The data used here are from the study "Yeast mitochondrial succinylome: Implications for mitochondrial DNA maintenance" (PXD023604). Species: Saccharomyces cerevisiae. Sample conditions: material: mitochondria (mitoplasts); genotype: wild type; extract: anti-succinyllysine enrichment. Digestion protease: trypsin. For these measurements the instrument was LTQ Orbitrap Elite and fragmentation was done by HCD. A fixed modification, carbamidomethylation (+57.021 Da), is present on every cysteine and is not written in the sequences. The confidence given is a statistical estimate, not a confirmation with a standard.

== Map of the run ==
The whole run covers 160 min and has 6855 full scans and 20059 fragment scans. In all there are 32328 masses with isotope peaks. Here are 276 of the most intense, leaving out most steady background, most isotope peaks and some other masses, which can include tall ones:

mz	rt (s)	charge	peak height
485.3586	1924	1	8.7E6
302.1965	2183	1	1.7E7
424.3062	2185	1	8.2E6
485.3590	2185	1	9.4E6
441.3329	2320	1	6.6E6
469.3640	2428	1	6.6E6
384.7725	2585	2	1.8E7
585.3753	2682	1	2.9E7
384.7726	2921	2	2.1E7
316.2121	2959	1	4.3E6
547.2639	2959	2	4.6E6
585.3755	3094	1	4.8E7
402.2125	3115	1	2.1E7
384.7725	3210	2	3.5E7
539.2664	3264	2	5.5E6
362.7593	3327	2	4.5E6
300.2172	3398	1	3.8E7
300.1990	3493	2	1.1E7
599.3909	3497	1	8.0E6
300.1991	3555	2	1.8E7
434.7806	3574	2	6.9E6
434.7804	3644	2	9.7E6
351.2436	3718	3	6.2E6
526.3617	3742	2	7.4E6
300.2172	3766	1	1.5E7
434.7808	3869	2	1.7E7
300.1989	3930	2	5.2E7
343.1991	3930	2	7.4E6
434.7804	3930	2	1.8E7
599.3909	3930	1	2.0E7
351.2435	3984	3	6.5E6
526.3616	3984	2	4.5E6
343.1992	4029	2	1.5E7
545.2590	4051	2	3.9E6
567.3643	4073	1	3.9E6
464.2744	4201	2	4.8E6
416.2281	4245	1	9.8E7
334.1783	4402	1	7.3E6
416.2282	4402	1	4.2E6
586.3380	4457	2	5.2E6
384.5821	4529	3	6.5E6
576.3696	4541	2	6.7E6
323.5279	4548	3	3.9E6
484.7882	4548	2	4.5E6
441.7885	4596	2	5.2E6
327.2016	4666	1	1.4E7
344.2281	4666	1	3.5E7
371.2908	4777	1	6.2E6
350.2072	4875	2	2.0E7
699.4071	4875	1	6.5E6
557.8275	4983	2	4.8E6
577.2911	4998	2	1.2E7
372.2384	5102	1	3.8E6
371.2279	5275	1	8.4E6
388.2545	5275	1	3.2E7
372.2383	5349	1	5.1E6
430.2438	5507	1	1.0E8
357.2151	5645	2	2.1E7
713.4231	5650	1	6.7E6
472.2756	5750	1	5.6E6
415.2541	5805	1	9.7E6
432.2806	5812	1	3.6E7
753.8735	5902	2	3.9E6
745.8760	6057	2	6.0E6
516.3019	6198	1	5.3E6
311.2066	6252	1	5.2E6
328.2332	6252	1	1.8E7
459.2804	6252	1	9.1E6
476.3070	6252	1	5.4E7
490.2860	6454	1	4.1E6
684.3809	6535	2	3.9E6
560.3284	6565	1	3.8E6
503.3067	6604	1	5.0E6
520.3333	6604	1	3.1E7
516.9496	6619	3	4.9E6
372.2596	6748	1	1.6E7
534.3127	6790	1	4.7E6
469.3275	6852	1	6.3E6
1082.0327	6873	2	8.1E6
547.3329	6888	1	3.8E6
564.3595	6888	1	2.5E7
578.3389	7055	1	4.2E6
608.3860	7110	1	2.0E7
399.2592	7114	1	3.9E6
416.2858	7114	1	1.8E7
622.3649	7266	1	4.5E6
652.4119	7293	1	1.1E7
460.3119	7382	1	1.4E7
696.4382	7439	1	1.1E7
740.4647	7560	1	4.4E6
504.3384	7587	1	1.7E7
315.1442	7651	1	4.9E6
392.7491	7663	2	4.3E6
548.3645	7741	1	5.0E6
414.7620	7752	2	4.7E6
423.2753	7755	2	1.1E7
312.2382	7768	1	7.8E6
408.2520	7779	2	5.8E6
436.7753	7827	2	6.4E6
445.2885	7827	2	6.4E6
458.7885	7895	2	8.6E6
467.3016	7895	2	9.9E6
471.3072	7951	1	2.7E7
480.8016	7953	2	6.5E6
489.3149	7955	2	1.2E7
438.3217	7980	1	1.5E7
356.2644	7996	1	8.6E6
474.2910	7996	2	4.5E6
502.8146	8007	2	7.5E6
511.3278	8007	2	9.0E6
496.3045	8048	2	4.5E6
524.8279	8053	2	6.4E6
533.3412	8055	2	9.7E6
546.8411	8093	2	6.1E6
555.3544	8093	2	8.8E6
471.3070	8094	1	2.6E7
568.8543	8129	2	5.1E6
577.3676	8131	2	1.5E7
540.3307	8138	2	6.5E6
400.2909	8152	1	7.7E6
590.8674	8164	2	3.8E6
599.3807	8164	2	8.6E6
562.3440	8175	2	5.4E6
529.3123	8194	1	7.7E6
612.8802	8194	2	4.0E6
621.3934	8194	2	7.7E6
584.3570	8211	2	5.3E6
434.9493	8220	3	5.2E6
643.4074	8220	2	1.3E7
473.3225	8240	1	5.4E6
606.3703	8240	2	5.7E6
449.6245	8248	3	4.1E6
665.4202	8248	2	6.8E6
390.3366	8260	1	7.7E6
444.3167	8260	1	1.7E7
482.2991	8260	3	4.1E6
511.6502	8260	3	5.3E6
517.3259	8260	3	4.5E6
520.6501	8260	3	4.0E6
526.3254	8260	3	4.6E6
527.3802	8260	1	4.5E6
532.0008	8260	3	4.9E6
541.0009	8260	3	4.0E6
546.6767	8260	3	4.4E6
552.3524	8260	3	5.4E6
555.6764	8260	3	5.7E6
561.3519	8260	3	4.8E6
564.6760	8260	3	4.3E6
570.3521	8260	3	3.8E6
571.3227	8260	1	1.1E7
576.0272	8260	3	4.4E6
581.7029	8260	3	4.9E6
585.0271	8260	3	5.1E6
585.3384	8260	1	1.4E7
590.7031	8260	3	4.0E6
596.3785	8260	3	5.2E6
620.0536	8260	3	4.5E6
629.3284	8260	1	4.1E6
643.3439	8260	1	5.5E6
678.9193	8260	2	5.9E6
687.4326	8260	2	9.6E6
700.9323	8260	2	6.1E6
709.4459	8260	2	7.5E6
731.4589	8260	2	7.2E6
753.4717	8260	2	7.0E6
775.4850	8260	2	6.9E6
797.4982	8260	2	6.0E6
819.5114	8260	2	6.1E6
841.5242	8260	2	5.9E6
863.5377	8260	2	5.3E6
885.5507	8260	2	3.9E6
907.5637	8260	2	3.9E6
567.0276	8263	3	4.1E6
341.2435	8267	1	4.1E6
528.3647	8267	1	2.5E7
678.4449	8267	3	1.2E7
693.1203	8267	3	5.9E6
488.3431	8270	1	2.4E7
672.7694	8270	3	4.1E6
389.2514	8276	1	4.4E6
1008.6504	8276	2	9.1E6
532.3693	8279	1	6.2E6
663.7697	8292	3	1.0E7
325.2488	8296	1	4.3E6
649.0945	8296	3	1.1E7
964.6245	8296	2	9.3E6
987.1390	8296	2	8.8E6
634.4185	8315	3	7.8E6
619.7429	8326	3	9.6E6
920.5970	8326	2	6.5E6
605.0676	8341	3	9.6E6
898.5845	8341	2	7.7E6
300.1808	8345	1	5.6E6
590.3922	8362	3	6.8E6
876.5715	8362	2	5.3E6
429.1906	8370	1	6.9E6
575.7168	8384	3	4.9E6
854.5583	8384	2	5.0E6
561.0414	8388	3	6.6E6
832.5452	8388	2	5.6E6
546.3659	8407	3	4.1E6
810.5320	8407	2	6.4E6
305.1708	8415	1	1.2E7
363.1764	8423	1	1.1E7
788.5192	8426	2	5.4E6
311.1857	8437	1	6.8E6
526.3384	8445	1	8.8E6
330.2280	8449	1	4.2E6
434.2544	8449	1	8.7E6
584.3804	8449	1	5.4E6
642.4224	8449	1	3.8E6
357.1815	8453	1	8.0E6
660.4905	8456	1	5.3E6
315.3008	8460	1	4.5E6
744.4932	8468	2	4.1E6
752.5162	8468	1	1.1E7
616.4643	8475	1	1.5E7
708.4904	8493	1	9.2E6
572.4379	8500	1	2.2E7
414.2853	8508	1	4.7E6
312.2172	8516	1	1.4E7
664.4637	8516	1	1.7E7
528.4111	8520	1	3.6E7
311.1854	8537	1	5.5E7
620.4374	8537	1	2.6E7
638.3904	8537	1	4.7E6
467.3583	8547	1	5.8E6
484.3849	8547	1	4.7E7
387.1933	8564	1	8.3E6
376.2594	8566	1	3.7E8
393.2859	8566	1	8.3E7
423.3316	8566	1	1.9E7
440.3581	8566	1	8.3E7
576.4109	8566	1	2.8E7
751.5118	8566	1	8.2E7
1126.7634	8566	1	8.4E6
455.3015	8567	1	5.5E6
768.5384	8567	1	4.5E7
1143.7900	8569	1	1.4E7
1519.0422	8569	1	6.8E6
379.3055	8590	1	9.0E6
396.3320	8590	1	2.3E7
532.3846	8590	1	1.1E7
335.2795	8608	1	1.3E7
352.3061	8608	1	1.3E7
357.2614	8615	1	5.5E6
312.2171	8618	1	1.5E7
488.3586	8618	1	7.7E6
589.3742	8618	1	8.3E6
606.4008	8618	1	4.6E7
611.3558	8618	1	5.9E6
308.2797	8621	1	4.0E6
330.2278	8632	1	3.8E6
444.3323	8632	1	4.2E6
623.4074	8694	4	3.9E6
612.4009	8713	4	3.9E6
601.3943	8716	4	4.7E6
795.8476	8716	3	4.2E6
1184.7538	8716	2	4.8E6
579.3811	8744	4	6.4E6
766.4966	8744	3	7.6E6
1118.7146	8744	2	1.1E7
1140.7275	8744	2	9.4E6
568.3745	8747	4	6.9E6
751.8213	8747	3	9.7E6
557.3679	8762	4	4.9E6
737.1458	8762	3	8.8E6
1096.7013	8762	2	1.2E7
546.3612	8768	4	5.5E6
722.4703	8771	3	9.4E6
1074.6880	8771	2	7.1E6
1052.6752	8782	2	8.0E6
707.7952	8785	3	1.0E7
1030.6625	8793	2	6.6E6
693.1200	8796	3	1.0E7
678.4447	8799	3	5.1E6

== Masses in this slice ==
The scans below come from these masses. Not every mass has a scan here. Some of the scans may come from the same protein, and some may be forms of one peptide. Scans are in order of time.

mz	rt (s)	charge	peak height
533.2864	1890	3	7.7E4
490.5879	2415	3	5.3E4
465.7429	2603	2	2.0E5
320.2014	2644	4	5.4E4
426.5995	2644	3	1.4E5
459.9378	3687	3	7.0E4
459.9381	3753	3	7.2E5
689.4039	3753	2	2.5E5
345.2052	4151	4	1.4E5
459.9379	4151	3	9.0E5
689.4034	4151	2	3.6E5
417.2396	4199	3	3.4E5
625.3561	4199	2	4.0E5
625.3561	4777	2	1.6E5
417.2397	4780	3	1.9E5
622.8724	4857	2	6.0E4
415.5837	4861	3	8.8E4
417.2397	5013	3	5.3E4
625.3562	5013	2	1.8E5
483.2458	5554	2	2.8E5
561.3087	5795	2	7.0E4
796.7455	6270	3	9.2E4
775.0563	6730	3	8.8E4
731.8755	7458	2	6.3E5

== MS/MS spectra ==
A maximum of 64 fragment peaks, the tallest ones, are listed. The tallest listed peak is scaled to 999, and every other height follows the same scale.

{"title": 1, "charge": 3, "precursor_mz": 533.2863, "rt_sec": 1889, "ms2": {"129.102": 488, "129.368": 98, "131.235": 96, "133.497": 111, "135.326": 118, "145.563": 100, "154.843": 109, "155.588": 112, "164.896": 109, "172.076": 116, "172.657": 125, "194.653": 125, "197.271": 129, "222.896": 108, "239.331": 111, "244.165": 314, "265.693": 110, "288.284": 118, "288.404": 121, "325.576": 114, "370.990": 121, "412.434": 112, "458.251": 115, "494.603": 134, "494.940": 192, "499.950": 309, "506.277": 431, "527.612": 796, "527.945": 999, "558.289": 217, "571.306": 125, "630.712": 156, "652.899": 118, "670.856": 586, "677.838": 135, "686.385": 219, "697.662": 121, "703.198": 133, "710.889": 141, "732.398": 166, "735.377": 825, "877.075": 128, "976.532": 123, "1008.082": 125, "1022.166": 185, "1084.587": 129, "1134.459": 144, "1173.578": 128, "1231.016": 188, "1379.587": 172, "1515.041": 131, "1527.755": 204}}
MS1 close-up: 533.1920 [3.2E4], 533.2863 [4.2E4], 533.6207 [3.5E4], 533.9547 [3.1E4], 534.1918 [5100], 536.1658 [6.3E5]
Annotation: 129.10 -> y1-H2O, 244.17 -> y2, 506.28 -> y8++, 527.61 -> precursor-NH3+++, 527.95 -> precursor-NH3+++ 13C, 558.29 -> y5, 670.86 -> y11++, 686.39 -> y6, 735.38 -> y12++
Candidate sequences:
1) KEVTEPK[+100.0160]KADQPK 98%

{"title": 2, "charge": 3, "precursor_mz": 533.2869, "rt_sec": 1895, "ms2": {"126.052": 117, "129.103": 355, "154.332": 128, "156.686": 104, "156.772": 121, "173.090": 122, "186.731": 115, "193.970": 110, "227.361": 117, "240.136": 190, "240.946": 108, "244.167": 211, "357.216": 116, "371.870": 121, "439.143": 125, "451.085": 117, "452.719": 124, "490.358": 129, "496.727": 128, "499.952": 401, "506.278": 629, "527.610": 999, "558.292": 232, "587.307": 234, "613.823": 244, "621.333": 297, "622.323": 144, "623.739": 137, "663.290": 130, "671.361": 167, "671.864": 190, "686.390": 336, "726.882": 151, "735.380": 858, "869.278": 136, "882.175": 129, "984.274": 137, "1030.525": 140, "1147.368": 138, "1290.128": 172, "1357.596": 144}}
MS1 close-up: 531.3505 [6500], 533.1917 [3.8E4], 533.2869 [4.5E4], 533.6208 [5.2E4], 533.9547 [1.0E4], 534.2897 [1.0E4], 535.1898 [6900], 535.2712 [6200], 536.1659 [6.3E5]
The same precursor as scan 1 and at about the same time. The peaks in common include scan 1's y2, y5, y6, y8++ and y12++.
Annotation: 129.10 -> y1-H2O, 240.14 -> b2-H2O, 244.17 -> y2, 357.22 -> b3, 506.28 -> y8++, 527.61 -> precursor-NH3+++, 558.29 -> y5, 587.31 -> b5, 613.82 -> b10++, 621.33 -> y10++, 686.39 -> y6, 735.38 -> y12++
Candidate sequences:
1) KEVTEPK[+100.0160]KADQPK 98%

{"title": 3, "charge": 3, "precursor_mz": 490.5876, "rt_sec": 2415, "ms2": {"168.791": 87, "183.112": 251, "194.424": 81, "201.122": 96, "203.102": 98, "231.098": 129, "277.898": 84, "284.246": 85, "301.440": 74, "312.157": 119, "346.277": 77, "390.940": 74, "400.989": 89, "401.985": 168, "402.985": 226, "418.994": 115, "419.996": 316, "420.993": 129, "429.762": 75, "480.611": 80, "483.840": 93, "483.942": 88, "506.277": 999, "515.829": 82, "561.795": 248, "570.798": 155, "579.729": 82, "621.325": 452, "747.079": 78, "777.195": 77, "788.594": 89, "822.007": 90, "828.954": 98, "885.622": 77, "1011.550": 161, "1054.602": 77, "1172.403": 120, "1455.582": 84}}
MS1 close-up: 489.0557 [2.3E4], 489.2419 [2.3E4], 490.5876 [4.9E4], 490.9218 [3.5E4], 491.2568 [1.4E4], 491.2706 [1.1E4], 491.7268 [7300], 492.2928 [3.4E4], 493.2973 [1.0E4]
Annotation: 201.12 -> a2, 312.16 -> b3-H2O, 506.28 -> y8++, 561.80 -> y9-H2O++, 570.80 -> y9++, 621.33 -> y10++, 1011.55 -> y8
Candidate sequences:
1) EVTEPK[+100.0160]KADQPK 35%
2) EVTEPKKADQPK[+100.0160] 30%
3) EVTEPKK[+100.0160]ADQPK 15%
The fragments leave the site open.

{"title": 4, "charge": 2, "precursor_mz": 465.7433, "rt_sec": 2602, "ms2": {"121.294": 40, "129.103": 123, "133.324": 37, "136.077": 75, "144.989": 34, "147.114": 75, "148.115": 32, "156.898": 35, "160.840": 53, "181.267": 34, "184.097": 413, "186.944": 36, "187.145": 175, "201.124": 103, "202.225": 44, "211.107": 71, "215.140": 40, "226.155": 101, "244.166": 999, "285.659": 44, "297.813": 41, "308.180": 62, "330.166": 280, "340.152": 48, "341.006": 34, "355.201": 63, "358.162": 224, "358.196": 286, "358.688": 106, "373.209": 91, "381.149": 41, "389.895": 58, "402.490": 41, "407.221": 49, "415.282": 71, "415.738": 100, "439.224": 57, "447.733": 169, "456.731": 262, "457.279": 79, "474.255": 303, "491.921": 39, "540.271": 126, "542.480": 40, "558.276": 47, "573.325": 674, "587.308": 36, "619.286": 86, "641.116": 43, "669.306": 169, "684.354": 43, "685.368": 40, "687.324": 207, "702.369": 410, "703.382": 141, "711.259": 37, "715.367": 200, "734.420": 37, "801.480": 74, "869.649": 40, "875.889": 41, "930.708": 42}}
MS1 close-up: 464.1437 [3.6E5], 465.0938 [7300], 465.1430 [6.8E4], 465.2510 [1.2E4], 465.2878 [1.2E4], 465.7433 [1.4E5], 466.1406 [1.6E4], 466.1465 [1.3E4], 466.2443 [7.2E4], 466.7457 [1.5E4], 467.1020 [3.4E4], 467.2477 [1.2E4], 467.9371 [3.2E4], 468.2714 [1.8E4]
Annotation: 129.10 -> y1-H2O, 147.11 -> y1, 201.12 -> a1, 226.16 -> y2-H2O, 244.17 -> y2, 330.17 -> a2, 340.15 -> b2-H2O, 355.20 -> y3-H2O, 358.16 -> b2, 373.21 -> y3, 439.22 -> b3-H2O, 456.73 -> precursor-H2O++, 474.26 -> y4, 540.27 -> b4-H2O, 558.28 -> b4, 573.33 -> y5, 669.31 -> b5-H2O, 684.35 -> y6-H2O, 687.32 -> b5, 702.37 -> y6
Candidate sequences:
1) K[+100.0160]EVTEPK 99%

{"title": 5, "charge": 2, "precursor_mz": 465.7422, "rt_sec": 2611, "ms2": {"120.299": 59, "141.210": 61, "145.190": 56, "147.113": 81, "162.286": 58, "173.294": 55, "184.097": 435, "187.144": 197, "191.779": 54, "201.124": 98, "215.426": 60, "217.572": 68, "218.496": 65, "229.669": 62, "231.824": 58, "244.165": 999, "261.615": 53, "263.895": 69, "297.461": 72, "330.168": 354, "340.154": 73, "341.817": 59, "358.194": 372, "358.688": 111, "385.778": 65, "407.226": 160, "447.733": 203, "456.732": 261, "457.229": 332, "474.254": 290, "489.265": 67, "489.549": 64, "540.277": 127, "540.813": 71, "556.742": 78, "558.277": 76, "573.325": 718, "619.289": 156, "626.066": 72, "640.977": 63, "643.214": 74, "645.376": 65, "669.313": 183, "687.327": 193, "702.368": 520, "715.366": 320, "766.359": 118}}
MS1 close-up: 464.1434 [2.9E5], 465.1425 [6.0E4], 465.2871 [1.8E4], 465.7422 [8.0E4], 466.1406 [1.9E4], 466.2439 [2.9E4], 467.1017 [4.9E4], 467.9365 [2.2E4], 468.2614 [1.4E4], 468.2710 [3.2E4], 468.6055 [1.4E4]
The same precursor as scan 4 and at about the same time. The peaks in common include scan 4's b4, b5, y1, y2, y4, y5 and y6.
Annotation: 147.11 -> y1, 201.12 -> a1, 244.17 -> y2, 330.17 -> a2, 340.15 -> b2-H2O, 456.73 -> precursor-H2O++, 457.23 -> b3, 474.25 -> y4, 558.28 -> b4, 573.33 -> y5, 669.31 -> b5-H2O, 687.33 -> b5, 702.37 -> y6, 766.36 -> b6-H2O
Candidate sequences:
1) K[+100.0160]EVTEPK 99%

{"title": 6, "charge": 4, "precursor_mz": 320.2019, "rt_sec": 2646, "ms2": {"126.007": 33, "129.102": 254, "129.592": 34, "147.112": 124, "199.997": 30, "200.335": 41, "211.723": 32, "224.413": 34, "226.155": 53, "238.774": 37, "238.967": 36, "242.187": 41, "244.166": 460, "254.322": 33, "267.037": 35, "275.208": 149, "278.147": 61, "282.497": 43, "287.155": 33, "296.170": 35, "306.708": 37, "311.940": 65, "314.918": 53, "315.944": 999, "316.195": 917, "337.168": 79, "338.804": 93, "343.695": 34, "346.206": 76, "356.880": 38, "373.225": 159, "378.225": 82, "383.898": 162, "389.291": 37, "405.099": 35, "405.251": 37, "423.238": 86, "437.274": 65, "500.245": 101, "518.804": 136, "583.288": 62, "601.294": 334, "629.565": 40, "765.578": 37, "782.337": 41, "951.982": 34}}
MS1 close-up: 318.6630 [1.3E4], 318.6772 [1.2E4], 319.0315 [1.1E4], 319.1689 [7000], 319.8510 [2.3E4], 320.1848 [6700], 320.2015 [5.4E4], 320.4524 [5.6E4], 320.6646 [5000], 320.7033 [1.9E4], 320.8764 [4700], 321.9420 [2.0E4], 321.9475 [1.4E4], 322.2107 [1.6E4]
Annotation: 129.10 -> y1-H2O, 129.59 -> y2-NH3++, 147.11 -> y1, 242.19 -> b2, 275.21 -> y2, 306.71 -> y5-H2O++, 315.94 -> precursor-NH3++++, 316.20 -> precursor-NH3++++ 13C, 346.21 -> y8+++, 373.23 -> y6++, 383.90 -> y9+++, 405.25 -> b3, 437.27 -> y7++, 518.80 -> y8++
Candidate sequences:
1) KLYKDEIIKK 85%

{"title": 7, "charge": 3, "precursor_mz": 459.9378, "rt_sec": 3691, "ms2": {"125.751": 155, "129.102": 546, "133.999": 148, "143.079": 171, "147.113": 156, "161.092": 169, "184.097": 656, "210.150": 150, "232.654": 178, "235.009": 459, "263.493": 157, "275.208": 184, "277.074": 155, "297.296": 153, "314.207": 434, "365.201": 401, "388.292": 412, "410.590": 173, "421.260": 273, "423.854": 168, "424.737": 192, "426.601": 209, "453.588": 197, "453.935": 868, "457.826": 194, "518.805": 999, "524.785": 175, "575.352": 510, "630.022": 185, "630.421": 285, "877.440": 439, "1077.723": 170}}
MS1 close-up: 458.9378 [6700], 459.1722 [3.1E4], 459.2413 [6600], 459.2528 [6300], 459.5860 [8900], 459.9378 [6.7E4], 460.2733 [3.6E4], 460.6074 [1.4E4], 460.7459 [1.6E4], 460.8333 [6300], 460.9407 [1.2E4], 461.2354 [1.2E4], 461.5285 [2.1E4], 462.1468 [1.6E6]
Against scan 6, the neutral mass is about 100.01 Da heavier. Recurring here: that scan's y1, y2 and y8++.
Annotation: 129.10 -> y1-H2O, 147.11 -> y1, 275.21 -> y2, 314.21 -> a2, 388.29 -> y3, 453.94 -> precursor-H2O+++, 518.81 -> y8++, 575.35 -> y9++, 630.42 -> y5, 877.44 -> b6
Candidate sequences:
1) K[+100.0160]LYKDEIIKK 98%

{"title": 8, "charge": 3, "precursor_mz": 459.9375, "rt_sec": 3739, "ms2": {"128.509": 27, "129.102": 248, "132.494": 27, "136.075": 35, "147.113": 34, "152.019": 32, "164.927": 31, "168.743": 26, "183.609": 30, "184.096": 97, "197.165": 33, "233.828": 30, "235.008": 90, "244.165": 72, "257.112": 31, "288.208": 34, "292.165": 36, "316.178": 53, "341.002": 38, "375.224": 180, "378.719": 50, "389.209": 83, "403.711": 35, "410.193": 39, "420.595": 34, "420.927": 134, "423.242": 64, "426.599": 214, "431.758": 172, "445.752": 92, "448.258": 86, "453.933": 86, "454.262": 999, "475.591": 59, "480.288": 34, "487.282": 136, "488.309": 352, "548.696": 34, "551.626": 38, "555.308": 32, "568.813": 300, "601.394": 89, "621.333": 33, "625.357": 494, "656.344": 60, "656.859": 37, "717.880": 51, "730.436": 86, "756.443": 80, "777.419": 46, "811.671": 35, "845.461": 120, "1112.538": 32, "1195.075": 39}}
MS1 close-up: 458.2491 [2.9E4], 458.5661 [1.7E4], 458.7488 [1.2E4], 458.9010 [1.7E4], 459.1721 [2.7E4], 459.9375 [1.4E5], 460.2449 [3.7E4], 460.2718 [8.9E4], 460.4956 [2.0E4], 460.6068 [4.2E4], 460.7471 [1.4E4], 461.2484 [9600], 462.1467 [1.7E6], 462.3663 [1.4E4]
Against scan 6, the neutral mass is about 100.01 Da heavier. Shared peaks include that scan's y1. Shifted by that mass, divided by the ion's charge: scan 6's y2 to 375.22, y7++ to 487.28, y8++ to 568.81.
Annotation: 129.10 -> y1-H2O, 136.08 -> imm Y, 147.11 -> y1, 292.17 -> internal-YK, 316.18 -> b5-NH3++, 375.22 -> y2, 389.21 -> b6++, 445.75 -> b7++, 453.93 -> precursor-H2O+++, 454.26 -> precursor-NH3+++, 487.28 -> y7++, 488.31 -> y3, 568.81 -> y8++, 601.39 -> y4, 625.36 -> y9++, 730.44 -> y5, 777.42 -> b6, 845.46 -> y6
Candidate sequences:
1) KLYKDEIIK[+100.0160]K 85%
2) KLYKDEIIKK[+100.0160] 15%
The fragments leave the site open.

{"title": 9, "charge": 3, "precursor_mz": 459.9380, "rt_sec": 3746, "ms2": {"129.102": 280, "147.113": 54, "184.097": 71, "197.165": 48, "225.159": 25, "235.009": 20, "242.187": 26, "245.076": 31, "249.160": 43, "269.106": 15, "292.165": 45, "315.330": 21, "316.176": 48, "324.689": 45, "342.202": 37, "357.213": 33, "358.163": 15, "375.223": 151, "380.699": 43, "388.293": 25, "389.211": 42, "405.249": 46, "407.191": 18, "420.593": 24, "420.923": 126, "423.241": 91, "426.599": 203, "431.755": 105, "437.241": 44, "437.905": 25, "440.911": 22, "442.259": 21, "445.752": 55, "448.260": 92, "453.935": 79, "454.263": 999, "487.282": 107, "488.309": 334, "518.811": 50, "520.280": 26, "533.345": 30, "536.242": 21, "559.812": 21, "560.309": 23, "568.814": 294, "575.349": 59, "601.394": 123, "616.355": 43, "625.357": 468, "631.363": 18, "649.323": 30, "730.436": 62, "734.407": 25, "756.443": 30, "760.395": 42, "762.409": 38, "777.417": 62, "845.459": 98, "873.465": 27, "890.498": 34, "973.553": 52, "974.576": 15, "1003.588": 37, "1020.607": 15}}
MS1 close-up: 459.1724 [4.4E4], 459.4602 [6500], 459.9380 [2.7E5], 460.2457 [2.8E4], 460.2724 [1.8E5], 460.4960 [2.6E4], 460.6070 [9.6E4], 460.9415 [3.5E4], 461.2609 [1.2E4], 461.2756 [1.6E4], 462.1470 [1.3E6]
Same precursor as scan 8 and at about the same time. The peaks in common include scan 8's y2, y3, y4, y5, y6, y7++, y8++ and y9++.
Annotation: 129.10 -> y1-H2O, 147.11 -> y1, 225.16 -> b2-NH3, 242.19 -> b2, 245.08 -> internal-DE, 292.17 -> internal-YK, 316.18 -> b5-NH3++, 324.69 -> b5++, 342.20 -> internal-IK[+100.0160], 357.21 -> y2-H2O, 358.16 -> internal-DEI, 375.22 -> y2, 380.70 -> b6-NH3++, 389.21 -> b6++, 405.25 -> b3, 407.19 -> internal-YKD, 437.24 -> b7-NH3++, 445.75 -> b7++, 453.94 -> precursor-H2O+++, 454.26 -> precursor-NH3+++, 487.28 -> y7++, 488.31 -> y3, 520.28 -> internal-LYKD, 533.35 -> b4, 559.81 -> y8-H2O++, 560.31 -> y8-H2O++ 13C, 568.81 -> y8++, 601.39 -> y4, 616.36 -> b9++, 625.36 -> y9++, 730.44 -> y5, 760.40 -> b6-NH3, 777.42 -> b6, 845.46 -> y6, 873.47 -> b7-NH3, 890.50 -> b7, 973.55 -> y7, 1003.59 -> b8
Candidate sequences:
1) KLYKDEIIK[+100.0160]K 99%

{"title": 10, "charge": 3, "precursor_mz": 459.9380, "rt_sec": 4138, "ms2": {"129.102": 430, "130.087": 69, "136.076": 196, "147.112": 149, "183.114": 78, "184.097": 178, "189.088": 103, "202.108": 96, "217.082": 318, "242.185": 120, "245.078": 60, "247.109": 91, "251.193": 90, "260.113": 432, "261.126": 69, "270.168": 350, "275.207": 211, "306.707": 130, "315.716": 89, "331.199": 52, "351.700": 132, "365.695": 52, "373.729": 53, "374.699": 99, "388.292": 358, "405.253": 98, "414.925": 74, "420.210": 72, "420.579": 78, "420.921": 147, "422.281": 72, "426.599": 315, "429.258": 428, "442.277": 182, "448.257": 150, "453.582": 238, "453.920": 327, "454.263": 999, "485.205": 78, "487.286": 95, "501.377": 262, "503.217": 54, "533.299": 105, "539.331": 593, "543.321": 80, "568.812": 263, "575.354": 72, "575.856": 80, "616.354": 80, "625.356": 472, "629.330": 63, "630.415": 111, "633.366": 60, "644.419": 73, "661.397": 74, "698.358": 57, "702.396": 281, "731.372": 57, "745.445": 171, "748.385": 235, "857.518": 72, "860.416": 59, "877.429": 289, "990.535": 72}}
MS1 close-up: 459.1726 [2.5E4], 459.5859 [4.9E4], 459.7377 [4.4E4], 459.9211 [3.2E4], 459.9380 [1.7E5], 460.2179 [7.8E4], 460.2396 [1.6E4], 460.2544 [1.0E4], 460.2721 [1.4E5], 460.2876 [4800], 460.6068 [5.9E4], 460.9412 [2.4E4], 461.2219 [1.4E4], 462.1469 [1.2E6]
The same precursor as scan 9, but 7 min later. A modification may sit on another residue here, which would move the fragments between the two sites. Shared peaks include that scan's b2, b3, b9++, y1, y7++, y8++ and y9++.
Annotation: 129.10 -> y1-H2O, 130.09 -> y1-NH3, 136.08 -> imm Y, 147.11 -> y1, 217.08 -> internal-DE-CO, 242.19 -> b2, 245.08 -> internal-DE, 251.19 -> y4++, 275.21 -> y2, 306.71 -> y5-H2O++, 315.72 -> y5++, 365.70 -> b5-H2O++, 374.70 -> b5++, 388.29 -> y3, 405.25 -> b3, 454.26 -> precursor-NH3+++, 487.29 -> y7++, 501.38 -> y4, 568.81 -> y8++, 616.35 -> b9++, 625.36 -> y9++, 630.42 -> y5, 633.37 -> b4, 731.37 -> b5-NH3, 745.45 -> y6, 748.39 -> b5, 860.42 -> b6-NH3, 877.43 -> b6
Candidate sequences:
1) KLYK[+100.0160]DEIIKK 99%

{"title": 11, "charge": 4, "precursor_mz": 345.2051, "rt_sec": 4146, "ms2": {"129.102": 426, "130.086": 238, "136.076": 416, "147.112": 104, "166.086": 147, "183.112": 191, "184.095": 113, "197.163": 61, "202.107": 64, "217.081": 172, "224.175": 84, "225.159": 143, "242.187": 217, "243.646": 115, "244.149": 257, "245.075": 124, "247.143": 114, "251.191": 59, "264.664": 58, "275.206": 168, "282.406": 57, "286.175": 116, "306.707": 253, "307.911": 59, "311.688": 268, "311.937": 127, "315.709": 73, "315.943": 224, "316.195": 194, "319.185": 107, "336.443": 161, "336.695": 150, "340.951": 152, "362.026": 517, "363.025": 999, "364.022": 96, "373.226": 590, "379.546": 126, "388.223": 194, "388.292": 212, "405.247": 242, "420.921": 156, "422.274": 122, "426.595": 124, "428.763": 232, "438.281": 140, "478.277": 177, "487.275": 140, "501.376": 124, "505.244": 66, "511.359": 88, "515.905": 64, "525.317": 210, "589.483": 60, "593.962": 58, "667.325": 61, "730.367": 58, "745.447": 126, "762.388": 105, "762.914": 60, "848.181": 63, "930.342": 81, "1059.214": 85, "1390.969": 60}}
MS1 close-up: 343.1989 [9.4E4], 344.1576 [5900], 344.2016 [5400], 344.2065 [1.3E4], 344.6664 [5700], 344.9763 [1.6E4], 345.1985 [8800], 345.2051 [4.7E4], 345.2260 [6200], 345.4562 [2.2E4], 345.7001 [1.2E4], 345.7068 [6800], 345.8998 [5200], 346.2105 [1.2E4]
The same neutral mass as scan 7, at another charge, but 8 min later. A modification may sit on another residue here, which would move the fragments between the two sites. The peaks in common include that scan's y1, y2 and y3.
Annotation: 129.10 -> y1-H2O, 130.09 -> y1-NH3, 136.08 -> imm Y, 147.11 -> y1, 224.18 -> b2-H2O, 225.16 -> b2-NH3, 242.19 -> b2, 251.19 -> y4++, 275.21 -> y2, 306.71 -> y5-H2O++, 315.71 -> y5++, 340.95 -> precursor-NH3++++, 373.23 -> y6++, 379.55 -> y8+++, 388.22 -> b3-NH3, 388.29 -> y3, 405.25 -> b3, 478.28 -> y7-H2O++, 487.28 -> y7++, 501.38 -> y4, 730.37 -> b5-H2O, 745.45 -> y6
Candidate sequences:
1) KLYK[+100.0160]DEIIKK 99%

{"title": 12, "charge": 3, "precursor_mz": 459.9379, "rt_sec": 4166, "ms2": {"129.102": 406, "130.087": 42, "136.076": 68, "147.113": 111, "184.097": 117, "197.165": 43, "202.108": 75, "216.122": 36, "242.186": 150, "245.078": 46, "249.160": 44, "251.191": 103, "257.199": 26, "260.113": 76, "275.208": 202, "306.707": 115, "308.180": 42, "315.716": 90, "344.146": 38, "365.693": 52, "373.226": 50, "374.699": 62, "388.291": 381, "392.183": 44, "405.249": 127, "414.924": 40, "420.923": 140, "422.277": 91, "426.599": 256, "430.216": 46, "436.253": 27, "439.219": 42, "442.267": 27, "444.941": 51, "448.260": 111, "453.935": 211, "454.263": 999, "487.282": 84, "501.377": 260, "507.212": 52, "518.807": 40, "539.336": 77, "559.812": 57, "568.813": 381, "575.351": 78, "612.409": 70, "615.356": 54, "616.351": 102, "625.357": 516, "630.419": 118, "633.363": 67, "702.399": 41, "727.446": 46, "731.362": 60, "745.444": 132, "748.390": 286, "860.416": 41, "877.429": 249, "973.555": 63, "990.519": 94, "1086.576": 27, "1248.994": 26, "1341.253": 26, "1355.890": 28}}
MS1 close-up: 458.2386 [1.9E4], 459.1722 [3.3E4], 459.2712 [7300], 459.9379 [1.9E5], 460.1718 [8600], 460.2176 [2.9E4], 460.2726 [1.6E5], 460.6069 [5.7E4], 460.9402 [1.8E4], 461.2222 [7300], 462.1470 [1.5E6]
The same precursor as scan 9, but 7 min later. A modification may sit on another residue here, which would move the fragments between the two sites. Recurring here: scan 9's b2, b3, b9++, y1, y7, y7++, y8++ and y9++.
Annotation: 129.10 -> y1-H2O, 130.09 -> y1-NH3, 136.08 -> imm Y, 147.11 -> y1, 242.19 -> b2, 245.08 -> internal-DE, 251.19 -> y4++, 257.20 -> y2-H2O, 275.21 -> y2, 306.71 -> y5-H2O++, 308.18 -> b4-H2O++, 315.72 -> y5++, 344.15 -> internal-K[+100.0160]D, 365.69 -> b5-H2O++, 373.23 -> y6++, 374.70 -> b5++, 388.29 -> y3, 392.18 -> internal-YK[+100.0160], 405.25 -> b3, 430.22 -> b6-H2O++, 439.22 -> b6++, 453.94 -> precursor-H2O+++, 454.26 -> precursor-NH3+++, 487.28 -> y7++, 501.38 -> y4, 507.21 -> internal-YK[+100.0160]D, 559.81 -> y8-H2O++, 568.81 -> y8++, 612.41 -> y5-H2O, 615.36 -> b4-H2O, 616.35 -> b9++, 625.36 -> y9++, 630.42 -> y5, 633.36 -> b4, 731.36 -> b5-NH3, 745.44 -> y6, 748.39 -> b5, 860.42 -> b6-NH3, 877.43 -> b6, 973.56 -> y7, 990.52 -> b7, 1086.58 -> b8-NH3
Candidate sequences:
1) KLYK[+100.0160]DEIIKK 99%

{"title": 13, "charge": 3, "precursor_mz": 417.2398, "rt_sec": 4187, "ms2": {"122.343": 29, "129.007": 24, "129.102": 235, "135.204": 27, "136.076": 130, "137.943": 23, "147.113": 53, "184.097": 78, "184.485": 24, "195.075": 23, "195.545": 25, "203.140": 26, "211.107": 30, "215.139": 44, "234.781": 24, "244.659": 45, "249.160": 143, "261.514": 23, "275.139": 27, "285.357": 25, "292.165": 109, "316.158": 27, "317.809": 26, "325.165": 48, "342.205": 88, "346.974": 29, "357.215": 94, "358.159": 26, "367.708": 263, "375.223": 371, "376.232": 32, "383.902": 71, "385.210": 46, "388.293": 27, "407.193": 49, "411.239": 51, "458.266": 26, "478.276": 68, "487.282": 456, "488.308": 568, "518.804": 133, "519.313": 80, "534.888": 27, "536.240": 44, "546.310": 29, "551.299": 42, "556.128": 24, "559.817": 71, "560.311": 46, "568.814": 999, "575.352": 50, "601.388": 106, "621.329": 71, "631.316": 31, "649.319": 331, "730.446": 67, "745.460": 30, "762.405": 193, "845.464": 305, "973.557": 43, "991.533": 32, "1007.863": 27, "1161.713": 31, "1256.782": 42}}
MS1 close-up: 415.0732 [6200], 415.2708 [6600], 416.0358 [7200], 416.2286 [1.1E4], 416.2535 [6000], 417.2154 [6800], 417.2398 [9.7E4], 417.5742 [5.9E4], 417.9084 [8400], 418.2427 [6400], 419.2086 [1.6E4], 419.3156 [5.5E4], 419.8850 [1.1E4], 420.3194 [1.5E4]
Compared with scan 8, this peptide measures about 128.09 Da lighter. Shared peaks include that scan's y1, y2, y3, y4, y6, y7++ and y8++. Moved by the same mass, divided by the ion's charge: that scan's b6 to 649.32 (b5 here), b6++ to 325.17 (b5++ here).
Annotation: 129.10 -> y1-H2O, 136.08 -> imm Y, 147.11 -> y1, 244.66 -> y3++, 249.16 -> a2, 292.17 -> internal-YK, 316.16 -> b5-H2O++, 325.17 -> b5++, 342.21 -> internal-IK[+100.0160], 357.22 -> y2-H2O, 358.16 -> internal-DEI, 375.22 -> y2, 407.19 -> internal-YKD, 411.24 -> precursor-H2O+++, 478.28 -> y7-H2O++, 487.28 -> y7++, 488.31 -> y3, 568.81 -> y8++, 601.39 -> y4, 621.33 -> a5, 631.32 -> b5-H2O, 649.32 -> b5, 762.41 -> b6, 845.46 -> y6, 973.56 -> y7
Candidate sequences:
1) LYKDEIIK[+100.0160]K 99%

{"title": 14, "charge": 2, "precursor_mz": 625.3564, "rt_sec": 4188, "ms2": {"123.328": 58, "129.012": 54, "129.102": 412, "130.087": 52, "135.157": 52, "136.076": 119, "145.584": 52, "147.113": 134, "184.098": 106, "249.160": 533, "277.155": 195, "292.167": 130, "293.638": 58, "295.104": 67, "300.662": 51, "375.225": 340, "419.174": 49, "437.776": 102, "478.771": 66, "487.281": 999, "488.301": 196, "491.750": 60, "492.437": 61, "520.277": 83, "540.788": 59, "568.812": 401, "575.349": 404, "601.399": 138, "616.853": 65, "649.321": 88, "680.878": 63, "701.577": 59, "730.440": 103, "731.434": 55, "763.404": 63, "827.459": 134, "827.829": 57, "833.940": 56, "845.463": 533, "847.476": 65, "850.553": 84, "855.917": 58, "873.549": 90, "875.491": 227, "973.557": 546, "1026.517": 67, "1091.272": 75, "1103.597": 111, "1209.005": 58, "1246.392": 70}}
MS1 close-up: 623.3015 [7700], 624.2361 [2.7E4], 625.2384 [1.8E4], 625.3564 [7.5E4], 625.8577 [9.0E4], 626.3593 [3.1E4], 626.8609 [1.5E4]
Same neutral mass as scan 13, at another charge and at about the same time. The peaks in common include scan 13's b5, y1, y2, y4, y6, y7, y7++ and y8++.
Annotation: 129.10 -> y1-H2O, 130.09 -> y1-NH3, 136.08 -> imm Y, 147.11 -> y1, 249.16 -> a2, 277.16 -> b2, 292.17 -> internal-YK, 375.23 -> y2, 478.77 -> y7-NH3++, 487.28 -> y7++, 520.28 -> b4, 568.81 -> y8++, 601.40 -> y4, 649.32 -> b5, 730.44 -> y5, 827.46 -> y6-H2O, 845.46 -> y6, 875.49 -> b7, 973.56 -> y7, 1103.60 -> b8
Candidate sequences:
1) LYKDEIIK[+100.0160]K 99%

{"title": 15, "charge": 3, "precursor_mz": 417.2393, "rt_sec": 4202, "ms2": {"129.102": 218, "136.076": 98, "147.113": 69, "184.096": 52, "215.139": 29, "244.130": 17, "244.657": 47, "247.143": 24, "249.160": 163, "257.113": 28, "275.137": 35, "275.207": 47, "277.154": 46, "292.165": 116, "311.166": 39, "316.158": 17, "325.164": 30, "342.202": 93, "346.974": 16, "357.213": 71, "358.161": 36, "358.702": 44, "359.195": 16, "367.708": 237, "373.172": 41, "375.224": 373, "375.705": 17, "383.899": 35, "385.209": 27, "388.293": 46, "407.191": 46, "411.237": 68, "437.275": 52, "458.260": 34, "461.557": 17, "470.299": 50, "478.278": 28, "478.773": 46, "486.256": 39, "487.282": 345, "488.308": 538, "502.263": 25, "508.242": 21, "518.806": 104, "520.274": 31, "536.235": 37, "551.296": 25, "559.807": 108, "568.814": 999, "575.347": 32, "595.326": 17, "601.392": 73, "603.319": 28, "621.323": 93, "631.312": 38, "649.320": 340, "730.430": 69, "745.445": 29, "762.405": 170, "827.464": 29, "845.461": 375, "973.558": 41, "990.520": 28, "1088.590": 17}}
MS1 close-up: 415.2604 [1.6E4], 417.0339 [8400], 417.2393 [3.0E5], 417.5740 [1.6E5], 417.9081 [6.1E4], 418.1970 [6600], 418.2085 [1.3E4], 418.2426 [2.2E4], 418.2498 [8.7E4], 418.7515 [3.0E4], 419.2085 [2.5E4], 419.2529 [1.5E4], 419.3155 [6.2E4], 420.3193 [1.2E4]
Same precursor as scan 13 and at about the same time. The peaks in common include that scan's y2, y3, y3++, y4, y6, y7, y7++ and y8++.
Annotation: 129.10 -> y1-H2O, 136.08 -> imm Y, 147.11 -> y1, 244.13 -> internal-KD, 244.66 -> y3++, 249.16 -> a2, 277.15 -> b2, 292.17 -> internal-YK, 316.16 -> b5-H2O++, 325.16 -> b5++, 342.20 -> internal-IK[+100.0160], 357.21 -> y2-H2O, 358.16 -> internal-DEI, 373.17 -> internal-KDE, 375.22 -> y2, 407.19 -> internal-YKD, 411.24 -> precursor-H2O+++, 470.30 -> y3-H2O, 478.28 -> y7-H2O++, 478.77 -> y7-NH3++, 486.26 -> internal-KDEI, 487.28 -> y7++, 488.31 -> y3, 502.26 -> b4-H2O, 520.27 -> b4, 536.24 -> internal-YKDE, 559.81 -> y8-H2O++, 568.81 -> y8++, 601.39 -> y4, 621.32 -> a5, 631.31 -> b5-H2O, 649.32 -> b5, 730.43 -> y5, 762.41 -> b6, 845.46 -> y6, 973.56 -> y7
Candidate sequences:
1) LYKDEIIK[+100.0160]K 99%

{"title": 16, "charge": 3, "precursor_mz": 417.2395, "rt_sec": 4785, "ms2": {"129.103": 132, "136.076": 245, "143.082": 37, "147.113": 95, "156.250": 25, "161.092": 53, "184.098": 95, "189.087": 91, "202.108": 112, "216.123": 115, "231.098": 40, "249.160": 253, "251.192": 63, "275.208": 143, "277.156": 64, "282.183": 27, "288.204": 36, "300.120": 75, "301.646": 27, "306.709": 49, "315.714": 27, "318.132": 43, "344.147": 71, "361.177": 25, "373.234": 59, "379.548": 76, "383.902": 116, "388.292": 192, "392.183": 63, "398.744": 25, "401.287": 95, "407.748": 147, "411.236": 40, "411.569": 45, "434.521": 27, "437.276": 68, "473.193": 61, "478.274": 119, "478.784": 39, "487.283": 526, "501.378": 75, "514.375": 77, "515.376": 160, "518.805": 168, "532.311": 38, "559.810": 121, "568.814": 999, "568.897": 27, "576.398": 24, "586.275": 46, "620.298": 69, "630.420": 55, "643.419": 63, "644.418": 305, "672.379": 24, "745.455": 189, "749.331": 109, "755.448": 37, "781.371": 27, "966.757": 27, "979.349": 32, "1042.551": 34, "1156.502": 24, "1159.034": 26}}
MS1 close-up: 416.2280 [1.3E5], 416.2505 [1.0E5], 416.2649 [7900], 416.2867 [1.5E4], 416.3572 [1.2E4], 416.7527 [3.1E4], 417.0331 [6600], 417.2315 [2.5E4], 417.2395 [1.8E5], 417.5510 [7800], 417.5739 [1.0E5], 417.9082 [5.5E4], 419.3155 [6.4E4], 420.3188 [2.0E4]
The same precursor as scan 15, but 10 min later. A modification may sit on another residue here, which would move the fragments between the two sites. The peaks in common include that scan's b2, y1, y7++ and y8++.
Annotation: 129.10 -> y1-H2O, 136.08 -> imm Y, 147.11 -> y1, 249.16 -> a2, 251.19 -> y4++, 275.21 -> y2, 277.16 -> b2, 301.65 -> b4-H2O++, 306.71 -> y5-H2O++, 315.71 -> y5++, 344.15 -> internal-K[+100.0160]D, 379.55 -> y8+++, 388.29 -> y3, 392.18 -> internal-YK[+100.0160], 411.24 -> precursor-H2O+++, 411.57 -> precursor-NH3+++, 473.19 -> internal-K[+100.0160]DE, 478.27 -> y7-H2O++, 487.28 -> y7++, 501.38 -> y4, 559.81 -> y8-H2O++, 568.81 -> y8++, 586.28 -> internal-K[+100.0160]DEI, 620.30 -> b4, 630.42 -> y5, 745.46 -> y6, 749.33 -> b5
Candidate sequences:
1) LYK[+100.0160]DEIIKK 99%

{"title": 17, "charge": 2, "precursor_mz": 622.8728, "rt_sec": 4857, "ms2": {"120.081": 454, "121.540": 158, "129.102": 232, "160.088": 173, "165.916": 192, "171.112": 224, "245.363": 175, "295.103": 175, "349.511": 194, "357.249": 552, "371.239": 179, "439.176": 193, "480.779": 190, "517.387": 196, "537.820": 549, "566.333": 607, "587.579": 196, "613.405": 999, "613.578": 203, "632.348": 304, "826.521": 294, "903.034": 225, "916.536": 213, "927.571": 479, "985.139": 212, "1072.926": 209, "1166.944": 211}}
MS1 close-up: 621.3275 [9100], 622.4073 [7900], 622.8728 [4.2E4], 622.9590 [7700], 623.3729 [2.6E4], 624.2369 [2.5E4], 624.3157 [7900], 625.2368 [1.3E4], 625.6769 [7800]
Annotation: 120.08 -> imm F, 129.10 -> y1-H2O, 171.11 -> b2, 357.25 -> y3, 537.82 -> y10++, 566.33 -> y11++, 613.41 -> y6, 632.35 -> b6, 826.52 -> y8, 927.57 -> y9
Candidate sequences:
1) IGFTNVGAKPLK 99%

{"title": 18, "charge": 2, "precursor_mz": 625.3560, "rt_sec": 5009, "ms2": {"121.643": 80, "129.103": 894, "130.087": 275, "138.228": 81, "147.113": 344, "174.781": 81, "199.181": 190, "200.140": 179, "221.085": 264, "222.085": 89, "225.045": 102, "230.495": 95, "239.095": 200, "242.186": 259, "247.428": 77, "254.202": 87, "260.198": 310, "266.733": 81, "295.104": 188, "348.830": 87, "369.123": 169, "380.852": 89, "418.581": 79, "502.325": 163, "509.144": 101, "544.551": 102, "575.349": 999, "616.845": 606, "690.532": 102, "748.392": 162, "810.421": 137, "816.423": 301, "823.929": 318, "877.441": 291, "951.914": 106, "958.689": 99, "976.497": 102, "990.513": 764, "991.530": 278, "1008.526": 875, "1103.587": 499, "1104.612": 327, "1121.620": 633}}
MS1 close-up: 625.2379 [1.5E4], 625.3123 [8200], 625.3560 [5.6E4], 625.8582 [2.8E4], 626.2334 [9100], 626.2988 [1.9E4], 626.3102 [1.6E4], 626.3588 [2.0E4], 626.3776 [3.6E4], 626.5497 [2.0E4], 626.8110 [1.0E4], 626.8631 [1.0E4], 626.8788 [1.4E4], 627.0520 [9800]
Compared with scan 11, this peptide measures about 128.09 Da lighter. The peaks in common include that scan's b2 and y1. Moved by the same mass: that scan's y3 to 260.20 (y2 here).
Annotation: 129.10 -> y1-H2O, 130.09 -> y1-NH3, 147.11 -> y1, 242.19 -> b2, 260.20 -> y2, 502.33 -> y4, 616.85 -> precursor-NH3++, 748.39 -> b5, 877.44 -> b6, 990.51 -> b7, 1008.53 -> y7, 1103.59 -> b8, 1121.62 -> y8
Candidate sequences:
1) KLYK[+100.0160]DEIIK 99%

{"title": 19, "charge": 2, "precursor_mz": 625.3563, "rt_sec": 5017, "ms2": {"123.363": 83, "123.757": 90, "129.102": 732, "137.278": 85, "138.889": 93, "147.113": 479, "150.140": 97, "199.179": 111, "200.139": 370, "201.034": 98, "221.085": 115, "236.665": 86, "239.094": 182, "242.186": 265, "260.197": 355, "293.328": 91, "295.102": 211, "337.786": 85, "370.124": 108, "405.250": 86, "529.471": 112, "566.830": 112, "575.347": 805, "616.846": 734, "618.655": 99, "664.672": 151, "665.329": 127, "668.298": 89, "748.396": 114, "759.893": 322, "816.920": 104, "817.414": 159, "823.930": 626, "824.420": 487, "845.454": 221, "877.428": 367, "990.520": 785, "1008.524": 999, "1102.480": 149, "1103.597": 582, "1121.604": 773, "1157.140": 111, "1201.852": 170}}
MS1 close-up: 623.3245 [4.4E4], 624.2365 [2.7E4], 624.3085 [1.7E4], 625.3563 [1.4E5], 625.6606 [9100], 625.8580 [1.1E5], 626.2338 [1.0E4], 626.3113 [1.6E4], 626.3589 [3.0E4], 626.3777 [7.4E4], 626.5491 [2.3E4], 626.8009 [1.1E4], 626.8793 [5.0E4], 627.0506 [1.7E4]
Same precursor as scan 18 and at about the same time. Recurring here: scan 18's b2, b6, b7, b8, y1, y2, y7 and y8.
Annotation: 129.10 -> y1-H2O, 147.11 -> y1, 242.19 -> b2, 260.20 -> y2, 405.25 -> b3, 616.85 -> precursor-NH3++, 845.45 -> y6, 877.43 -> b6, 990.52 -> b7, 1008.52 -> y7, 1103.60 -> b8, 1121.60 -> y8
Candidate sequences:
1) KLYK[+100.0160]DEIIK 99%

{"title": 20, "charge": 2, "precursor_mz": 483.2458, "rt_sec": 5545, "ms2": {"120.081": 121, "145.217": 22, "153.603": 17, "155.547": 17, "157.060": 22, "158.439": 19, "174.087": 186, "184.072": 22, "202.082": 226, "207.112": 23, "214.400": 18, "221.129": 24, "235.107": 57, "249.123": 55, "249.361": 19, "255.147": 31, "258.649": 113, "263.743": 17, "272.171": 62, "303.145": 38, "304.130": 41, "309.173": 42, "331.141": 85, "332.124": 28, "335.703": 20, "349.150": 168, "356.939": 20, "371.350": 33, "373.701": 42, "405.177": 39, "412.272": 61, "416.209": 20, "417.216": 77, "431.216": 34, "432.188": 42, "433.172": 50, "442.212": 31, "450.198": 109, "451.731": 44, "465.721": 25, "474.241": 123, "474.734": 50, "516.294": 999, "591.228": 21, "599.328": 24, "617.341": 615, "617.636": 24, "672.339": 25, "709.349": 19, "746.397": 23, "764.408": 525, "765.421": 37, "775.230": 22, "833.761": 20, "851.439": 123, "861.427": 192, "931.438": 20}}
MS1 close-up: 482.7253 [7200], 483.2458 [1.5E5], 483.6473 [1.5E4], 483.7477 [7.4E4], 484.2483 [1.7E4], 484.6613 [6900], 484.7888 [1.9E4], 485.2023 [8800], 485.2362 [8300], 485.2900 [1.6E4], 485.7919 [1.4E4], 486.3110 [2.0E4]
Annotation: 120.08 -> imm F, 174.09 -> a2, 184.07 -> b2-H2O, 202.08 -> b2, 207.11 -> internal-SF-CO, 221.13 -> internal-FT-CO, 235.11 -> internal-SF, 249.12 -> internal-FT, 255.15 -> y2-NH3, 258.65 -> y4++, 272.17 -> y2, 309.17 -> y5++, 331.14 -> b3-H2O, 332.12 -> b3-NH3, 349.15 -> b3, 373.70 -> y6-H2O++, 417.22 -> y7-H2O++, 432.19 -> b4-H2O, 433.17 -> b4-NH3, 450.20 -> b4, 474.24 -> precursor-H2O++, 474.73 -> precursor-NH3++, 516.29 -> y4, 599.33 -> y5-H2O, 617.34 -> y5, 746.40 -> y6-H2O, 764.41 -> y6, 851.44 -> y7
Candidate sequences:
1) NSFTPFPR 99%

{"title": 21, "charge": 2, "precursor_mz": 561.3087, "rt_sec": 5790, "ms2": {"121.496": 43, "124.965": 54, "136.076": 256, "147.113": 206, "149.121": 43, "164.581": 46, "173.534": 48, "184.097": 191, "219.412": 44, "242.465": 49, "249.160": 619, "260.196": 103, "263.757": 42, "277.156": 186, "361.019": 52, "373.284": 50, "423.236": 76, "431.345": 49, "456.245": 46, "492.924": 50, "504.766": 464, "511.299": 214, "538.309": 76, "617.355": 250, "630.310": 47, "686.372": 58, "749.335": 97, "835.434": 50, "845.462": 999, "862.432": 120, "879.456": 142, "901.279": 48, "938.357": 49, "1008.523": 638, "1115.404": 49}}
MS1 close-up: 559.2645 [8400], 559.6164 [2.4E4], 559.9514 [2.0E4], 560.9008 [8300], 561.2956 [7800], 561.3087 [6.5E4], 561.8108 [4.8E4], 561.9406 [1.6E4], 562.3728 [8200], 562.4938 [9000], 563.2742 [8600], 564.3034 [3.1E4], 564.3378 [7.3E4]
Relative to scan 15, the neutral mass is about 128.09 Da lighter. The peaks in common include that scan's b2 and y1. Shifted by that mass, divided by the ion's charge: scan 15's y7 to 845.46 (y6 here), y7++ to 423.24 (y6++ here), y8++ to 504.77 (y7++ here).
Annotation: 136.08 -> imm Y, 147.11 -> y1, 249.16 -> a2, 260.20 -> y2, 277.16 -> b2, 373.28 -> y3, 423.24 -> y6++, 504.77 -> y7++, 617.36 -> y5, 749.34 -> b5, 845.46 -> y6, 862.43 -> b6, 1008.52 -> y7
Candidate sequences:
1) LYK[+100.0160]DEIIK 99%

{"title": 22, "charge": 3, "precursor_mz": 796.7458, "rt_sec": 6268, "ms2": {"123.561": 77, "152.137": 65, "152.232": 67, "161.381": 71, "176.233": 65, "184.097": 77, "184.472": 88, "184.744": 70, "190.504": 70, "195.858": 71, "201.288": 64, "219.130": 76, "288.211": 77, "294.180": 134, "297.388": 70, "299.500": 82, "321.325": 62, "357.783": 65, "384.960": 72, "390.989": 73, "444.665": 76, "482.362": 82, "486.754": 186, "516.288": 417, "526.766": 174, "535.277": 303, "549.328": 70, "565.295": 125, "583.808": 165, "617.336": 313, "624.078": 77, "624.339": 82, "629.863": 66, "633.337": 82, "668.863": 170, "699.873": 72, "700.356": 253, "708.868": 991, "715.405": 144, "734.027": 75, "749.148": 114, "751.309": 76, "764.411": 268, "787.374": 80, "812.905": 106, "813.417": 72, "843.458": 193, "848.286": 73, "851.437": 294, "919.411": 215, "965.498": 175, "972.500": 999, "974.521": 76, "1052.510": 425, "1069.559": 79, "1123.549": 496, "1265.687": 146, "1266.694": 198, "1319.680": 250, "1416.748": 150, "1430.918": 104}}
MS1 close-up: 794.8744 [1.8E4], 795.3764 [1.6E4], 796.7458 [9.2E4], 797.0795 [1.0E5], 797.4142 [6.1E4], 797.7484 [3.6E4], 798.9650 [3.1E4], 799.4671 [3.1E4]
Compared with scan 20, the neutral mass is about 1422.74 Da heavier. Shared peaks include that scan's y4, y5, y6 and y7.
Annotation: 294.18 -> internal-PPV, 486.75 -> b8++, 516.29 -> y4, 526.77 -> y9++, 535.28 -> b9++, 583.81 -> b10++, 617.34 -> y5, 624.34 -> b11-H2O++, 633.34 -> b11++, 668.86 -> b12++, 699.87 -> y13-H2O++, 700.36 -> y13-NH3++, 708.87 -> y13++, 715.41 -> b6, 764.41 -> y6, 812.91 -> b15++, 843.46 -> b7, 851.44 -> y7, 965.50 -> y8, 972.50 -> b8, 1052.51 -> y9, 1069.56 -> b9, 1123.55 -> y10, 1265.69 -> b11, 1266.69 -> b11 13C, 1319.68 -> y12, 1416.75 -> y13
Candidate sequences:
1) KTVSK[+100.0160]AQEPPVASNSFTPFPR 75%
2) K[+100.0160]TVSKAQEPPVASNSFTPFPR 25%
The fragments leave the site open.

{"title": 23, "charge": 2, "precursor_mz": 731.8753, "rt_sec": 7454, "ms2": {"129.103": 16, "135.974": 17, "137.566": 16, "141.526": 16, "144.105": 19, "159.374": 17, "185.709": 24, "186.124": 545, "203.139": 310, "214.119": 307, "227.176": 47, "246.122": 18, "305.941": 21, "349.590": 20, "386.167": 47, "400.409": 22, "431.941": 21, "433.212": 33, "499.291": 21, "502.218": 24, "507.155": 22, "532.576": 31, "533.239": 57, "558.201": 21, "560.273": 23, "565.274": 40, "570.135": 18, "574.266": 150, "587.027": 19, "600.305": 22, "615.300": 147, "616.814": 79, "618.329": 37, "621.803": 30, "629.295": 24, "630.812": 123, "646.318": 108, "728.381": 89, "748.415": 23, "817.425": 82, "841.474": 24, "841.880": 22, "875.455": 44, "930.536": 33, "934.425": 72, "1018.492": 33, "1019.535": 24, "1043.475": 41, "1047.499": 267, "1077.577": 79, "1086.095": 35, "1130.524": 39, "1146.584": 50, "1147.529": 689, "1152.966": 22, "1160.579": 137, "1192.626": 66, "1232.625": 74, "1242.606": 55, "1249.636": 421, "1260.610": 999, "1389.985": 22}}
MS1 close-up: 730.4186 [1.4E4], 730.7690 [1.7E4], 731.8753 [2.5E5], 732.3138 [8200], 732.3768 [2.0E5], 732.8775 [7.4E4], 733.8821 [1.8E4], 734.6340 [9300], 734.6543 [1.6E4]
Annotation: 186.12 -> a2, 203.14 -> y2, 214.12 -> b2, 227.18 -> internal-LL, 386.17 -> b4, 502.22 -> internal-KEDE, 533.24 -> b5, 574.27 -> b10++, 616.81 -> y11-NH3++, 618.33 -> a6, 621.80 -> b11-H2O++, 629.30 -> b6-NH3, 630.81 -> b11++, 646.32 -> b6, 817.43 -> y7, 1018.49 -> b9, 1077.58 -> y9, 1147.53 -> b10, 1192.63 -> y10, 1232.63 -> y11-NH3, 1242.61 -> b11-H2O, 1249.64 -> y11, 1260.61 -> b11
Candidate sequences:
1) NVGDFIKEDELLA 99%

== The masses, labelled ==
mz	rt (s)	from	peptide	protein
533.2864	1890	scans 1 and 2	KEVTEPK[+100.0160]KADQPK	KGD2
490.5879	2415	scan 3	EVTEPK[+100.0160]KADQPK (only a guess)	KGD2, if the peptide is right
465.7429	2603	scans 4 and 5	K[+100.0160]EVTEPK	KGD2
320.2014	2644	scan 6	KLYKDEIIKK	KGD2
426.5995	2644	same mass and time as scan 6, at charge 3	KLYKDEIIKK	KGD2
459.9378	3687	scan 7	K[+100.0160]LYKDEIIKK	KGD2
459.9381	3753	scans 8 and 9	KLYKDEIIK[+100.0160]K	KGD2
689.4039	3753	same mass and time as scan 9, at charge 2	KLYKDEIIK[+100.0160]K	KGD2
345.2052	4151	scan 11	KLYK[+100.0160]DEIIKK	KGD2
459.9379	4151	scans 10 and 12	KLYK[+100.0160]DEIIKK	KGD2
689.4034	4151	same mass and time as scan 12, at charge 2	KLYK[+100.0160]DEIIKK	KGD2
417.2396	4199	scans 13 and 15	LYKDEIIK[+100.0160]K	KGD2
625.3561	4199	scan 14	LYKDEIIK[+100.0160]K	KGD2
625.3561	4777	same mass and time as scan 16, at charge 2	LYK[+100.0160]DEIIKK	KGD2
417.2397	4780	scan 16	LYK[+100.0160]DEIIKK	KGD2
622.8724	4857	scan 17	IGFTNVGAKPLK	MRPL10
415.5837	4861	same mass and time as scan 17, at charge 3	IGFTNVGAKPLK	MRPL10
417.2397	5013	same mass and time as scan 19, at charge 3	KLYK[+100.0160]DEIIK	KGD2
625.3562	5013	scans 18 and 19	KLYK[+100.0160]DEIIK	KGD2
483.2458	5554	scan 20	NSFTPFPR	KGD2
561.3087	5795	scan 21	LYK[+100.0160]DEIIK	KGD2
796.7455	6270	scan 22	KTVSK[+100.0160]AQEPPVASNSFTPFPR (site uncertain)	KGD2
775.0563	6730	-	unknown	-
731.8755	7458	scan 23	NVGDFIKEDELLA	KGD2

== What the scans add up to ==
- Scans 1, 2, 4, 5, 6, 7, 8, 9, 10, 11, 12, 13, 14, 15, 16, 18, 19, 20, 21, 22 and 23: 9 peptides of Dihydrolipoyllysine-residue succinyltransferase component of 2-oxoglutarate dehydrogenase complex, mitochondrial (KGD2, P19262). These scans cover residues 96-108, 200-233 and 277-286 of its 463 residues. Scan 3 may belong here too.